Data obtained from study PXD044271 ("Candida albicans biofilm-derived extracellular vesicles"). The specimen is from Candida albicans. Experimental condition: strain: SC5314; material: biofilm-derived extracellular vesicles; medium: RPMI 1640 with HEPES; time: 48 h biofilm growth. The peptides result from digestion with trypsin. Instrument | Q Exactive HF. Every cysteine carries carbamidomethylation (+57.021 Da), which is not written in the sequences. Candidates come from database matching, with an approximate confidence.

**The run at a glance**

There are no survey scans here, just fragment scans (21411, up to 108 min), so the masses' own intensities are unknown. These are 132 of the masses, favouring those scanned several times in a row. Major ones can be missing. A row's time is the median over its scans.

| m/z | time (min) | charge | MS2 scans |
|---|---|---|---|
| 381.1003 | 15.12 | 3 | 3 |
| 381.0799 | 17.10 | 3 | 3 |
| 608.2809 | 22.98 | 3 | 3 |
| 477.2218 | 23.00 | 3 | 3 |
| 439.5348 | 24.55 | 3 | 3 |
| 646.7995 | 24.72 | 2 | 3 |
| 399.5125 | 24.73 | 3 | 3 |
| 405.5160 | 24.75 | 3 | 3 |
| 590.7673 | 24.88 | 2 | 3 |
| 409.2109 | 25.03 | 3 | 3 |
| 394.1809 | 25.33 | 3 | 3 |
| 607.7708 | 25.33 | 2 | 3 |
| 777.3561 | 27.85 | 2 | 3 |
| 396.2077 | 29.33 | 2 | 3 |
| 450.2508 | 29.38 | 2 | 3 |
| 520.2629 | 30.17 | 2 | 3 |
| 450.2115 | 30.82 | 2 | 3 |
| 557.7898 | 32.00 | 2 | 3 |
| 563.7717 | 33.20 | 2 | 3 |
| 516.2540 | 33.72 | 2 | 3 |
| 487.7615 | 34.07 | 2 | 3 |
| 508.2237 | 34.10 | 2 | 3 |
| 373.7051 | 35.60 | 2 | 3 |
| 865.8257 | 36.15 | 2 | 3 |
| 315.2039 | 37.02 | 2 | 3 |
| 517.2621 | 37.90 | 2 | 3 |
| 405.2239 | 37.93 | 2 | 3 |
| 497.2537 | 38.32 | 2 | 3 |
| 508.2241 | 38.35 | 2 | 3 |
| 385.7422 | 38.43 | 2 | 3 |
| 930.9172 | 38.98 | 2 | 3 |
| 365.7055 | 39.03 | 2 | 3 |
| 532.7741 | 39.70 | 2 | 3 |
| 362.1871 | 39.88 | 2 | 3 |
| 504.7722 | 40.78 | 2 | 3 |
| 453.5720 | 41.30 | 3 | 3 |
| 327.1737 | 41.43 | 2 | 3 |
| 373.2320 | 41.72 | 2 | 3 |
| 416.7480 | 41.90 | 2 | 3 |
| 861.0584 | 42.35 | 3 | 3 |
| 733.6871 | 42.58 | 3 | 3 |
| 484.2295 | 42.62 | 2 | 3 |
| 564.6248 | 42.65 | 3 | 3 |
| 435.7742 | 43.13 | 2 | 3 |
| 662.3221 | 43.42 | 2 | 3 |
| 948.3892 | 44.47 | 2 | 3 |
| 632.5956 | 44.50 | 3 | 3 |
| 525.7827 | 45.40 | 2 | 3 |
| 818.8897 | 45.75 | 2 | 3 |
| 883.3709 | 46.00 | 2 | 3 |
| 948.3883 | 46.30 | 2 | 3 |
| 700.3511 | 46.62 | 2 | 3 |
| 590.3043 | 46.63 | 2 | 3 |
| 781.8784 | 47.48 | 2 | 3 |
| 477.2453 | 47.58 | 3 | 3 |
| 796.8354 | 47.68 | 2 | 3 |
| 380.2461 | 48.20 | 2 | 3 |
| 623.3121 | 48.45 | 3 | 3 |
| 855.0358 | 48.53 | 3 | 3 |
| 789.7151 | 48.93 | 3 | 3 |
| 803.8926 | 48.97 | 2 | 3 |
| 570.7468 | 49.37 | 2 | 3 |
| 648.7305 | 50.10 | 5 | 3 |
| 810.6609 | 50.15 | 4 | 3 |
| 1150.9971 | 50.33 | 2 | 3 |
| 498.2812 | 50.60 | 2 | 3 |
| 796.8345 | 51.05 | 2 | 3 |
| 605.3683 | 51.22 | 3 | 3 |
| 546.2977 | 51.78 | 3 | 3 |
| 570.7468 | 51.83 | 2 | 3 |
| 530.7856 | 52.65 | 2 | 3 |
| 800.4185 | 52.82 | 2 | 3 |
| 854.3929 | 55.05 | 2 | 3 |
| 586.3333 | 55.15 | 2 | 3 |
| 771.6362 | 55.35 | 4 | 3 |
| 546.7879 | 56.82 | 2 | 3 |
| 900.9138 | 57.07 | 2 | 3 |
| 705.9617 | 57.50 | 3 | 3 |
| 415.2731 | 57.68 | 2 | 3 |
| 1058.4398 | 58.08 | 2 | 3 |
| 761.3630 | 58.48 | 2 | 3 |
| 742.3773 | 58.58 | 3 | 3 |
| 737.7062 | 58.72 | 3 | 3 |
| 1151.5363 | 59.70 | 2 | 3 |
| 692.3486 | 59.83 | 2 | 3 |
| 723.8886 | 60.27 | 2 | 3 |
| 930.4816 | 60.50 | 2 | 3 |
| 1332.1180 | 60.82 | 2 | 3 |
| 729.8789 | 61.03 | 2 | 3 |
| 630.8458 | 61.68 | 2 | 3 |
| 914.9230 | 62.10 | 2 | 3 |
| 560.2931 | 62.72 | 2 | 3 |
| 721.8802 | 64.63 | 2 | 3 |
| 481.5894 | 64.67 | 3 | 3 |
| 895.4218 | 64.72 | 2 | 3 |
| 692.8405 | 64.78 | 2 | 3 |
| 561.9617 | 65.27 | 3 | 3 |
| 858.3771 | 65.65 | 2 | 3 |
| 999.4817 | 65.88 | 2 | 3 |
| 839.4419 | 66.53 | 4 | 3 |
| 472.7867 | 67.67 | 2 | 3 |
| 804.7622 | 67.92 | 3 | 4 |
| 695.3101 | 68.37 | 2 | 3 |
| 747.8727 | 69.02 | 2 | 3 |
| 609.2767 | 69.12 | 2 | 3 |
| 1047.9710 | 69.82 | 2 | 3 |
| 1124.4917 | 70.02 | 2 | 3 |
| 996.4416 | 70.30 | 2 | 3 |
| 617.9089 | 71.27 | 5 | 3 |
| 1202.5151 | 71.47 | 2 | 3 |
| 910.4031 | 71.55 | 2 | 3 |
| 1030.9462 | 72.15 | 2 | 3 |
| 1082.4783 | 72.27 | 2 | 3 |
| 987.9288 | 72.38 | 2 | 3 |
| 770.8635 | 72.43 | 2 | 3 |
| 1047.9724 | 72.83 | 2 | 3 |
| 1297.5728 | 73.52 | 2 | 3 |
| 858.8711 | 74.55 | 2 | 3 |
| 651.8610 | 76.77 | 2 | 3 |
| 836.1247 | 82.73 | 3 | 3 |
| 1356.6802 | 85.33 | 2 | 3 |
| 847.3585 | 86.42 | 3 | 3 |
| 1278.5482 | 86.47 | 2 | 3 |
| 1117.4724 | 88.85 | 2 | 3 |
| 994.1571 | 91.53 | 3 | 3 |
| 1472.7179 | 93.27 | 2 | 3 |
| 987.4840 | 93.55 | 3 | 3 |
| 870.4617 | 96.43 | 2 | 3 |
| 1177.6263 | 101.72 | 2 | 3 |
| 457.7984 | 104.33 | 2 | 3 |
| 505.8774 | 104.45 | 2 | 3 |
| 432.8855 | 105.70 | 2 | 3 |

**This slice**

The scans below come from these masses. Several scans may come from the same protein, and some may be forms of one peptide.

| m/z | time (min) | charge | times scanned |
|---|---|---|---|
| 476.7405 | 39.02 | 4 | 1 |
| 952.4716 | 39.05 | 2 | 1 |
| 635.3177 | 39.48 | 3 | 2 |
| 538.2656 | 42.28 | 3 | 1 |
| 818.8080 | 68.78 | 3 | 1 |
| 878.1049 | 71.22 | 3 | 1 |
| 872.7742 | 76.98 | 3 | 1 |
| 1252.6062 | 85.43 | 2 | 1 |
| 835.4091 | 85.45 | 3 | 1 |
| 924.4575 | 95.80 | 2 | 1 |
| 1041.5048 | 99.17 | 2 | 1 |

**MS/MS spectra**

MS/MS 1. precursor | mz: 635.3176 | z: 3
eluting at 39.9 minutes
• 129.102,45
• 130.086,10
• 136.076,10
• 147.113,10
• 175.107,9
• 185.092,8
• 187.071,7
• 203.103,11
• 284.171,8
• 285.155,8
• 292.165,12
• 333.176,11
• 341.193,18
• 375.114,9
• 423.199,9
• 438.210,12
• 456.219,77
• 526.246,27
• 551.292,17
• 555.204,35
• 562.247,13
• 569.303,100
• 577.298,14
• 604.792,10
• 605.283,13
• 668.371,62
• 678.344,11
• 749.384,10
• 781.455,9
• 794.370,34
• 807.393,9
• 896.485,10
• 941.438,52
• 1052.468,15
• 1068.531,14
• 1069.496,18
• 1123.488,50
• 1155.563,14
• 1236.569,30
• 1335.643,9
Fragment annotation: 147.11 [y(1)+ +K], 284.17 [y(2)+ +H], 341.19 [y(3)+ +G], 456.22 [y(4)+ +D], 569.30 [y(5)+ +I], 285.16 [y(5)++], 668.37 [y(6)+ +V], 781.46 [y(7)+ +L], 896.49 [y(8)+ +D], 1068.53 [y(10)+ +GD], 1155.56 [y(11)+ +S], 292.17 [b(2)+ +YK], 577.30 [b(5)+ +GEV], 678.34 [b(6)+ +T], 749.38 [b(7)+ +A], 1123.49 [b(11)+], 562.25 [b(11)++], 1236.57 [b(12)+ +L], 1335.64 [b(13)+ +V], 129.10 [y(1)-H2O+], 130.09 [y(1)-NH3+], 438.21 [y(4)-H2O+], 551.29 [y(5)-H2O+], 604.79 [y(12)-H2O++], 187.07 [int GE], 375.11 [int SGDD], 423.20 [int IDGH], 136.08 [imm(Y)]
Assignment: YKGEVTASGDDLVIDGHK
Reliability: confident
Not ruled out: none close
From: Glyceraldehyde-3-phosphate dehydrogenase (TDH3, Q5ADM7)

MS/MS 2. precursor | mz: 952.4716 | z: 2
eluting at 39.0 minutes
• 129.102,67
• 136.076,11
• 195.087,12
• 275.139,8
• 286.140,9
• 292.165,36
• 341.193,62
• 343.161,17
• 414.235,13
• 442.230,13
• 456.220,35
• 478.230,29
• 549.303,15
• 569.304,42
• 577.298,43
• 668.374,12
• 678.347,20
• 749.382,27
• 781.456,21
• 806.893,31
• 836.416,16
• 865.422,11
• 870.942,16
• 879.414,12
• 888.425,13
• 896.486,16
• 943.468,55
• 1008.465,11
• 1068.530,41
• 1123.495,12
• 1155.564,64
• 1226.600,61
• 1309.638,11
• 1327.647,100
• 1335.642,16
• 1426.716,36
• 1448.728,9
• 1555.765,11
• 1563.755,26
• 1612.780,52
The same neutral mass as scan 1, in a different charge state. The peaks in common include that scan's y(3)+, y(4)+, y(5)+, y(6)+, y(7)+, y(8)+, y(10)+ and y(11)+.
Fragment annotation: 341.19 [y(3)+ +GHK], 456.22 [y(4)+ +D], 569.30 [y(5)+ +I], 668.37 [y(6)+ +V], 781.46 [y(7)+ +L], 896.49 [y(8)+ +D], 1068.53 [y(10)+ +GD], 1155.56 [y(11)+ +S], 1226.60 [y(12)+ +A], 1327.65 [y(13)+ +T], 1426.72 [y(14)+ +V], 1555.77 [y(15)+ +E], 1612.78 [y(16)+ +G], 806.89 [y(16)++], 870.94 [y(17)++ +K], 292.17 [b(2)+ +YK], 478.23 [b(4)+ +GE], 577.30 [b(5)+ +V], 678.35 [b(6)+ +T], 749.38 [b(7)+ +A], 836.42 [b(8)+ +S], 1008.47 [b(10)+ +GD], 1123.50 [b(11)+ +D], 1335.64 [b(13)+ +LV], 1448.73 [b(14)+ +I], 1563.76 [b(15)+ +D], 879.41 [b(17)++ +GH], 129.10 [y(1)-H2O+], 1309.64 [y(13)-H2O+], 275.14 [b(2)-NH3+], 549.30 [a(5)+], 943.47 [p-H2O++], 195.09 [int GH], 286.14 [int GEV], 414.24 [int KGEV], 136.08 [imm(Y)]
Assignment: YKGEVTASGDDLVIDGHK
Reliability: confident
Not ruled out: none close
From: Glyceraldehyde-3-phosphate dehydrogenase (TDH3, Q5ADM7)

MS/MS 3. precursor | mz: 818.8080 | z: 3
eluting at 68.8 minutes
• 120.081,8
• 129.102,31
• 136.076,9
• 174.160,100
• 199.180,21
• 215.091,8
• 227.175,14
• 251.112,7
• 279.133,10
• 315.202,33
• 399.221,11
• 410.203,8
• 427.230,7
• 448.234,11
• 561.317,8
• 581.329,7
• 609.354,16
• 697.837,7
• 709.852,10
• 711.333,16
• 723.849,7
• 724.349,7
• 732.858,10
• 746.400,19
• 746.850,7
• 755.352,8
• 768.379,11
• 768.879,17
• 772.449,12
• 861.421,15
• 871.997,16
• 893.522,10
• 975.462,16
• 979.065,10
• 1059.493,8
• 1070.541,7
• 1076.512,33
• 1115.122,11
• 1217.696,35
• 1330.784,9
Fragment annotation: 315.20 [y(3)+ +PAK], 893.52 [y(8)+], 1217.70 [y(11)+ +PNI], 609.35 [y(11)++], 1330.78 [y(12)+ +L], 772.45 [y(15)++ +GGV], 872.00 [y(17)++ +AQ], 979.07 [y(19)++ +TI], 227.18 [b(2)+ +LL], 399.22 [b(4)+ +GD], 129.10 [y(1)-H2O+], 581.33 [b(6)-H2O+], 199.18 [a(2)+]
Assignment: LLGDVTIAQGGVLPNIHQSLLPAK
Reliability: fairly confident
Not ruled out: none close
From: Histone H2A.2 (HTA2, Q59VP2)

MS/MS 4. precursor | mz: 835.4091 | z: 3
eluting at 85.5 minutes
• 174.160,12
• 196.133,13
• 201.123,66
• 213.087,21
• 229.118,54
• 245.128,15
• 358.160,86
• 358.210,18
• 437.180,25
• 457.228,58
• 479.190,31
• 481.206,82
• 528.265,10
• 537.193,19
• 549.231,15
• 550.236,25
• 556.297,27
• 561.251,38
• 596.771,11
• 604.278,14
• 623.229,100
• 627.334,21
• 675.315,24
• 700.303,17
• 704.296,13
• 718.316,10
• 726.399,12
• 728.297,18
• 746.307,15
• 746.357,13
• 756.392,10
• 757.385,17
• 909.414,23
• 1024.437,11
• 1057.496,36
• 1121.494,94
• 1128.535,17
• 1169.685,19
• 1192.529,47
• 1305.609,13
Fragment annotation: 604.28 [y(4)+], 675.32 [y(5)+ +A], 746.36 [y(6)+ +A], 909.41 [y(7)+ +Y], 1024.44 [y(8)+ +D], 1121.49 [y(9)+ +P], 561.25 [y(9)++], 1192.53 [y(10)+ +A], 596.77 [y(10)++], 1305.61 [y(11)+ +I], 229.12 [b(2)+ +DI], 358.16 [b(3)+ +E], 457.23 [b(4)+ +V], 556.30 [b(5)+ +V], 627.33 [b(6)+ +A], 726.40 [b(7)+ +V], 1057.50 [y(9)-CH4SO+], 1128.54 [y(10)-CH4SO+], 201.12 [a(2)+], 213.09 [int DP], 245.13 [int PF], 358.21 [int PFI]
Assignment: DIEVVAVNDPFIAPDYAAYM[Oxidation]FK
Reliability: confident
Not ruled out: none close
From: Glyceraldehyde-3-phosphate dehydrogenase (TDH3, Q5ADM7)

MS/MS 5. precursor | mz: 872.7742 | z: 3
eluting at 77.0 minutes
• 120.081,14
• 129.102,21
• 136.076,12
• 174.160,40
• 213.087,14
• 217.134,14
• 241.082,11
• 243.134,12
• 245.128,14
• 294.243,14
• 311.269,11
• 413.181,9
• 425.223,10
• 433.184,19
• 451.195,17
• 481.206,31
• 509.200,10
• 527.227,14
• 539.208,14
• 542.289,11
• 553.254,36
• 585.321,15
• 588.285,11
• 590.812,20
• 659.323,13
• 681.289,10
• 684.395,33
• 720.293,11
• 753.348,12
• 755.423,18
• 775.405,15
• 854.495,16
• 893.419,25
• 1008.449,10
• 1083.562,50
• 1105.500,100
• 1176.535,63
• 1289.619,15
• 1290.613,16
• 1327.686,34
Fragment annotation: 425.22 [y(3)+ +MFK], 588.29 [y(4)+ +Y], 659.32 [y(5)+ +A], 893.42 [y(7)+ +YA], 1008.45 [y(8)+ +D], 1105.50 [y(9)+ +P], 553.25 [y(9)++], 1176.54 [y(10)+ +A], 1289.62 [y(11)+ +I], 585.32 [b(5)+], 684.40 [b(6)+ +V], 755.42 [b(7)+ +A], 854.50 [b(8)+ +V], 1083.56 [b(10)+ +ND], 542.29 [b(10)++], 590.81 [b(11)++ +P], 1327.69 [b(12)+ +F], 129.10 [y(1)-H2O+], 213.09 [int DP], 217.13 [int PF-CO], 243.13 [int IE], 245.13 [int PF], 681.29 [int PDYAAY], 120.08 [imm(F)], 136.08 [imm(Y)], 1290.61 [y(11)+ iso1]
Assignment: KDIEVVAVNDPFIAPDYAAYMFK
Reliability: confident
Not ruled out: none close
From: Glyceraldehyde-3-phosphate dehydrogenase (TDH3, Q5ADM7)

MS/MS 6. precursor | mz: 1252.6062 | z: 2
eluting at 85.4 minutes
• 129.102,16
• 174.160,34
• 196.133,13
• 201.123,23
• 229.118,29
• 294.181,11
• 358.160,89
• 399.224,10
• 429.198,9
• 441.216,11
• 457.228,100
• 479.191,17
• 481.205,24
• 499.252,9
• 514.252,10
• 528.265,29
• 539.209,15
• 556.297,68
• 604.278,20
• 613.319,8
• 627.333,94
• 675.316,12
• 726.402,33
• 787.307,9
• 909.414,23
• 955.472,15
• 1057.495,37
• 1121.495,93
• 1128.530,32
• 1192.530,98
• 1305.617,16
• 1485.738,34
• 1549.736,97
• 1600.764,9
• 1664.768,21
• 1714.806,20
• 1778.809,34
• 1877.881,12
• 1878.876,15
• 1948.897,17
Same neutral mass as scan 4, in a different charge state and at about the same time. Shared peaks include scan 4's b(6)+, b(7)+, y(4)+, y(5)+, y(7)+, y(9)+, y(10)+ and y(11)+.
Fragment annotation: 294.18 [y(2)+ +FK], 441.22 [y(3)+ +M[Oxidation]], 604.28 [y(4)+ +Y], 675.32 [y(5)+ +A], 909.41 [y(7)+ +YA], 1121.50 [y(9)+ +PD], 1192.53 [y(10)+ +A], 1305.62 [y(11)+ +I], 1549.74 [y(13)+ +PF], 1664.77 [y(14)+ +D], 1778.81 [y(15)+ +N], 1877.88 [y(16)+ +V], 1948.90 [y(17)+ +A], 229.12 [b(2)+ +DI], 358.16 [b(3)+ +E], 457.23 [b(4)+ +V], 556.30 [b(5)+ +V], 627.33 [b(6)+ +A], 726.40 [b(7)+ +V], 955.47 [b(9)+ +ND], 129.10 [y(1)-H2O+], 1057.50 [y(9)-CH4SO+], 1128.53 [y(10)-CH4SO+], 1485.74 [y(13)-CH4SO+], 1600.76 [y(14)-CH4SO+], 1714.81 [y(15)-CH4SO+], 201.12 [a(2)+], 399.22 [int EVVA], 1878.88 [y(16)+ iso1]
Assignment: DIEVVAVNDPFIAPDYAAYM[Oxidation]FK
Reliability: confident
Not ruled out: none close
From: Glyceraldehyde-3-phosphate dehydrogenase (TDH3, Q5ADM7)

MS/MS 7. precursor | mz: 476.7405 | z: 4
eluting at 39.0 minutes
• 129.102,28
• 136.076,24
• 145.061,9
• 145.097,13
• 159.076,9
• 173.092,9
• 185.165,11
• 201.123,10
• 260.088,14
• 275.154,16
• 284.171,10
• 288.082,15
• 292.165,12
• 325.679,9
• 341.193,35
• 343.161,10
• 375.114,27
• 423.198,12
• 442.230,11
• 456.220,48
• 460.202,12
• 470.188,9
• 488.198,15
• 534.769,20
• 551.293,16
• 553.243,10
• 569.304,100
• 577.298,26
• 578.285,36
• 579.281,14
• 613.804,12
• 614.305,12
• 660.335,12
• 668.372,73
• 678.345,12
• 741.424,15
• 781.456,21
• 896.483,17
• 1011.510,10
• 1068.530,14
Same neutral mass as scan 1, at another charge. Shared peaks include that scan's y(2)+, y(3)+, y(4)+, y(5)+, y(6)+, y(7)+, y(8)+ and y(10)+.
Fragment annotation: 284.17 [y(2)+ +HK], 341.19 [y(3)+ +G], 456.22 [y(4)+ +D], 569.30 [y(5)+ +I], 668.37 [y(6)+ +V], 781.46 [y(7)+ +L], 896.48 [y(8)+ +D], 1011.51 [y(9)+ +D], 1068.53 [y(10)+ +G], 534.77 [y(10)++], 578.29 [y(11)++ +S], 613.80 [y(12)++ +A], 292.17 [b(2)+ +YK], 577.30 [b(5)+ +GEV], 678.35 [b(6)+ +T], 129.10 [y(1)-H2O+], 551.29 [y(5)-H2O+], 660.34 [b(6)-H2O+], 553.24 [b(11)-H2O++], 145.06 [int SG], 145.10 [int TA-CO], 159.08 [int AS], 173.09 [int TA], 201.12 [int VT], 260.09 [int SGD], 288.08 [int GDD], 375.11 [int SGDD], 423.20 [int IDGH], 136.08 [imm(Y)], 614.31 [y(12)++ iso1]
Assignment: YKGEVTASGDDLVIDGHK
Reliability: confident
Not ruled out: none close
From: Glyceraldehyde-3-phosphate dehydrogenase (TDH3, Q5ADM7)

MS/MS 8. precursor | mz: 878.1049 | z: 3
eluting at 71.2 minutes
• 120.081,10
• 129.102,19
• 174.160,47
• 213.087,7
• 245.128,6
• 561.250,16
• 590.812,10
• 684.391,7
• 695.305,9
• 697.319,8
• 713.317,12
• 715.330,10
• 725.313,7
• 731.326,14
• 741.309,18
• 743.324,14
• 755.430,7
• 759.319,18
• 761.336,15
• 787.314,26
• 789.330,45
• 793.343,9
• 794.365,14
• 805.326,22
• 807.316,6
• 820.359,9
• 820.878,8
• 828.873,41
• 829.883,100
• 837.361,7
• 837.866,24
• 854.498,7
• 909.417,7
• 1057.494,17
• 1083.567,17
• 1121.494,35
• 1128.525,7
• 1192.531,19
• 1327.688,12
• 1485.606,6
Against scan 5, the neutral mass is about 15.99 Da heavier. The peaks in common include that scan's b(6)+, b(7)+, b(8)+, b(10)+, b(11)++ and b(12)+. Moved by the same mass, divided by the ion's charge: scan 5's y(7)+ to 909.42, y(9)+ to 1121.49, y(9)++ to 561.25, y(10)+ to 1192.53.
Fragment annotation: 909.42 [y(7)+], 1121.49 [y(9)+ +PD], 561.25 [y(9)++], 1192.53 [y(10)+ +A], 684.39 [b(6)+], 755.43 [b(7)+ +A], 854.50 [b(8)+ +V], 1083.57 [b(10)+ +ND], 590.81 [b(11)++ +P], 1327.69 [b(12)+ +F], 129.10 [y(1)-H2O+], 1057.49 [y(9)-CH4SO+], 120.08 [imm(F)]
Assignment: KDIEVVAVNDPFIAPDYAAYM[Oxidation]FK
Reliability: fairly confident
Not ruled out: none close
From: Glyceraldehyde-3-phosphate dehydrogenase (TDH3, Q5ADM7)

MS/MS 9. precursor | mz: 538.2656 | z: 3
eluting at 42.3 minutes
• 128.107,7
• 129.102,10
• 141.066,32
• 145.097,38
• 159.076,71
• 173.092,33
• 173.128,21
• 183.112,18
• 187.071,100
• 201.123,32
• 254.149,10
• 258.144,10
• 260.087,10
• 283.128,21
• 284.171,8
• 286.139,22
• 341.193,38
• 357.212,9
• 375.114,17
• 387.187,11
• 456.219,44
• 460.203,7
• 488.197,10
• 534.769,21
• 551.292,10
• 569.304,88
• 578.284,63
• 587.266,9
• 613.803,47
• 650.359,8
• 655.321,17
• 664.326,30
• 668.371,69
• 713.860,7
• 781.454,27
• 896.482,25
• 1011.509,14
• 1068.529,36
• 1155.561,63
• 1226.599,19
Against scan 2, the neutral mass is about 291.15 Da lighter. The peaks in common include scan 2's y(4)+, y(5)+, y(6)+, y(7)+, y(8)+, y(10)+, y(11)+ and y(12)+. Shifted by that mass: scan 2's b(4)+ to 187.07 (b(2)+ here), b(5)+ to 286.14 (b(3)+ here), b(6)+ to 387.19 (b(4)+ here).
Fragment annotation: 284.17 [y(2)+ +HK], 341.19 [y(3)+ +G], 456.22 [y(4)+ +D], 569.30 [y(5)+ +I], 668.37 [y(6)+ +V], 781.45 [y(7)+ +L], 896.48 [y(8)+ +D], 1011.51 [y(9)+ +D], 1068.53 [y(10)+ +G], 534.77 [y(10)++], 1155.56 [y(11)+ +S], 578.28 [y(11)++], 1226.60 [y(12)+ +A], 613.80 [y(12)++], 664.33 [y(13)++ +T], 713.86 [y(14)++ +V], 187.07 [b(2)+ +GE], 286.14 [b(3)+ +V], 387.19 [b(4)+ +T], 129.10 [y(1)-H2O+], 551.29 [y(5)-H2O+], 650.36 [y(6)-H2O+], 655.32 [y(13)-H2O++], 159.08 [a(2)+], 258.14 [a(3)+], 145.10 [int TA-CO], 173.09 [int TA], 173.13 [int VT-CO], 183.11 [int VT-H2O], 201.12 [int VT], 260.09 [int SGD], 375.11 [int SGDD]
Assignment: GEVTASGDDLVIDGHK
Reliability: confident
Not ruled out: none close
From: Glyceraldehyde-3-phosphate dehydrogenase (TDH3, Q5ADM7)

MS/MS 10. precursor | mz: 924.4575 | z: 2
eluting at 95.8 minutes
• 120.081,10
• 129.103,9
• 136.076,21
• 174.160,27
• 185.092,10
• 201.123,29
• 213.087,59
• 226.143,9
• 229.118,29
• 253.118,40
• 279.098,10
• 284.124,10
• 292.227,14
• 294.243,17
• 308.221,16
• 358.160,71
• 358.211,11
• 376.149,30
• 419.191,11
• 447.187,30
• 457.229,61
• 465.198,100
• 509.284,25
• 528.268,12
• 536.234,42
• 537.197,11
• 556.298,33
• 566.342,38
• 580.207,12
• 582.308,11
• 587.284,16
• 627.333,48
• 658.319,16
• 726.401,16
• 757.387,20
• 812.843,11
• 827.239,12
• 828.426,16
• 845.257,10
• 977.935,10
Relative to scan 6, the neutral mass is about 656.30 Da lighter. Shared peaks include that scan's b(2)+, b(3)+, b(4)+, b(5)+, b(6)+ and b(7)+. Shifted by that mass: scan 6's y(7)+ to 253.12 (y(2)+ here), y(9)+ to 465.20 (y(4)+ here), y(10)+ to 536.23 (y(5)+ here).
Fragment annotation: 253.12 [y(2)+ +YA], 465.20 [y(4)+ +PD], 536.23 [y(5)+ +A], 229.12 [b(2)+ +DI], 358.16 [b(3)+ +E], 457.23 [b(4)+ +V], 556.30 [b(5)+ +V], 627.33 [b(6)+ +A], 726.40 [b(7)+ +V], 447.19 [y(4)-H2O+], 201.12 [a(2)+], 185.09 [int DP-CO], 213.09 [int DP], 279.10 [int DY], 284.12 [int APD], 358.21 [int PFI], 376.15 [int PDY], 120.08 [imm(F)], 136.08 [imm(Y)]
Assignment: DIEVVAVNDPFIAPDYA
Reliability: confident
Not ruled out: none close
From: Glyceraldehyde-3-phosphate dehydrogenase (TDH3, Q5ADM7)

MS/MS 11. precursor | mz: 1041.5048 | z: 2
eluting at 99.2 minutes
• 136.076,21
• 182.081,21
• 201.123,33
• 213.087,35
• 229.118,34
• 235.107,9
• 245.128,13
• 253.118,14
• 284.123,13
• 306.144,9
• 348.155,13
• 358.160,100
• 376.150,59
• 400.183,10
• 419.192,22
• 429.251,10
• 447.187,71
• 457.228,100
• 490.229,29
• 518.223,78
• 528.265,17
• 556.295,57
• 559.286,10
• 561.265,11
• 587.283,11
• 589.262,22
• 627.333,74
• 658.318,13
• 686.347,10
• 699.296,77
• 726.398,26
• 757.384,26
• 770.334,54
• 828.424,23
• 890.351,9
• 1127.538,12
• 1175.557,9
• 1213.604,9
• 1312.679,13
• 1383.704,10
Compared with scan 10, this peptide measures about 234.09 Da heavier. Recurring here: that scan's b(2)+, b(3)+, b(4)+, b(5)+, b(6)+ and b(7)+. Shifted by that mass: that scan's y(4)+ to 699.30 (y(6)+ here), y(5)+ to 770.33 (y(7)+ here).
Fragment annotation: 182.08 [y(1)+ +Y], 253.12 [y(2)+ +A], 699.30 [y(6)+], 770.33 [y(7)+ +A], 1127.54 [y(10)+ +PFI], 229.12 [b(2)+ +DI], 358.16 [b(3)+ +E], 457.23 [b(4)+ +V], 556.30 [b(5)+ +V], 627.33 [b(6)+ +A], 726.40 [b(7)+ +V], 1312.68 [b(12)+], 1383.70 [b(13)+ +A], 235.11 [y(2)-H2O+], 306.14 [y(3)-H2O+], 201.12 [a(2)+], 213.09 [int DP], 245.13 [int PF], 284.12 [int APD], 376.15 [int PDY], 400.18 [int AVND], 429.25 [int PFIA], 447.19 [int APDY], 518.22 [int PDYAA], 136.08 [imm(Y)]
Assignment: DIEVVAVNDPFIAPDYAAY
Reliability: confident
Not ruled out: none close
From: Glyceraldehyde-3-phosphate dehydrogenase (TDH3, Q5ADM7)

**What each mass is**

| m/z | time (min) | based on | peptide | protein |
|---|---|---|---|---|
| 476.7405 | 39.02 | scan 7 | YKGEVTASGDDLVIDGHK | TDH3 |
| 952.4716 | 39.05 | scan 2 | YKGEVTASGDDLVIDGHK | TDH3 |
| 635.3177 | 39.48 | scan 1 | YKGEVTASGDDLVIDGHK | TDH3 |
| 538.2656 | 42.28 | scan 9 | GEVTASGDDLVIDGHK | TDH3 |
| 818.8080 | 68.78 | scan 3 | LLGDVTIAQGGVLPNIHQSLLPAK | HTA2 |
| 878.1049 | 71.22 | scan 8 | KDIEVVAVNDPFIAPDYAAYM[Oxidation]FK | TDH3 |
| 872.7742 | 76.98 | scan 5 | KDIEVVAVNDPFIAPDYAAYMFK | TDH3 |
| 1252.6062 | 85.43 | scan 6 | DIEVVAVNDPFIAPDYAAYM[Oxidation]FK | TDH3 |
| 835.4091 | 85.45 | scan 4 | DIEVVAVNDPFIAPDYAAYM[Oxidation]FK | TDH3 |
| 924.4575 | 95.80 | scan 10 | DIEVVAVNDPFIAPDYA | TDH3 |
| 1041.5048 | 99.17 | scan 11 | DIEVVAVNDPFIAPDYAAY | TDH3 |

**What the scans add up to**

- Scans 1, 2, 4, 5, 6, 7, 8, 9, 10 and 11: 6 peptides of Glyceraldehyde-3-phosphate dehydrogenase (TDH3, Q5ADM7). These scans cover residues 25-47 and 55-72 of its 335 residues.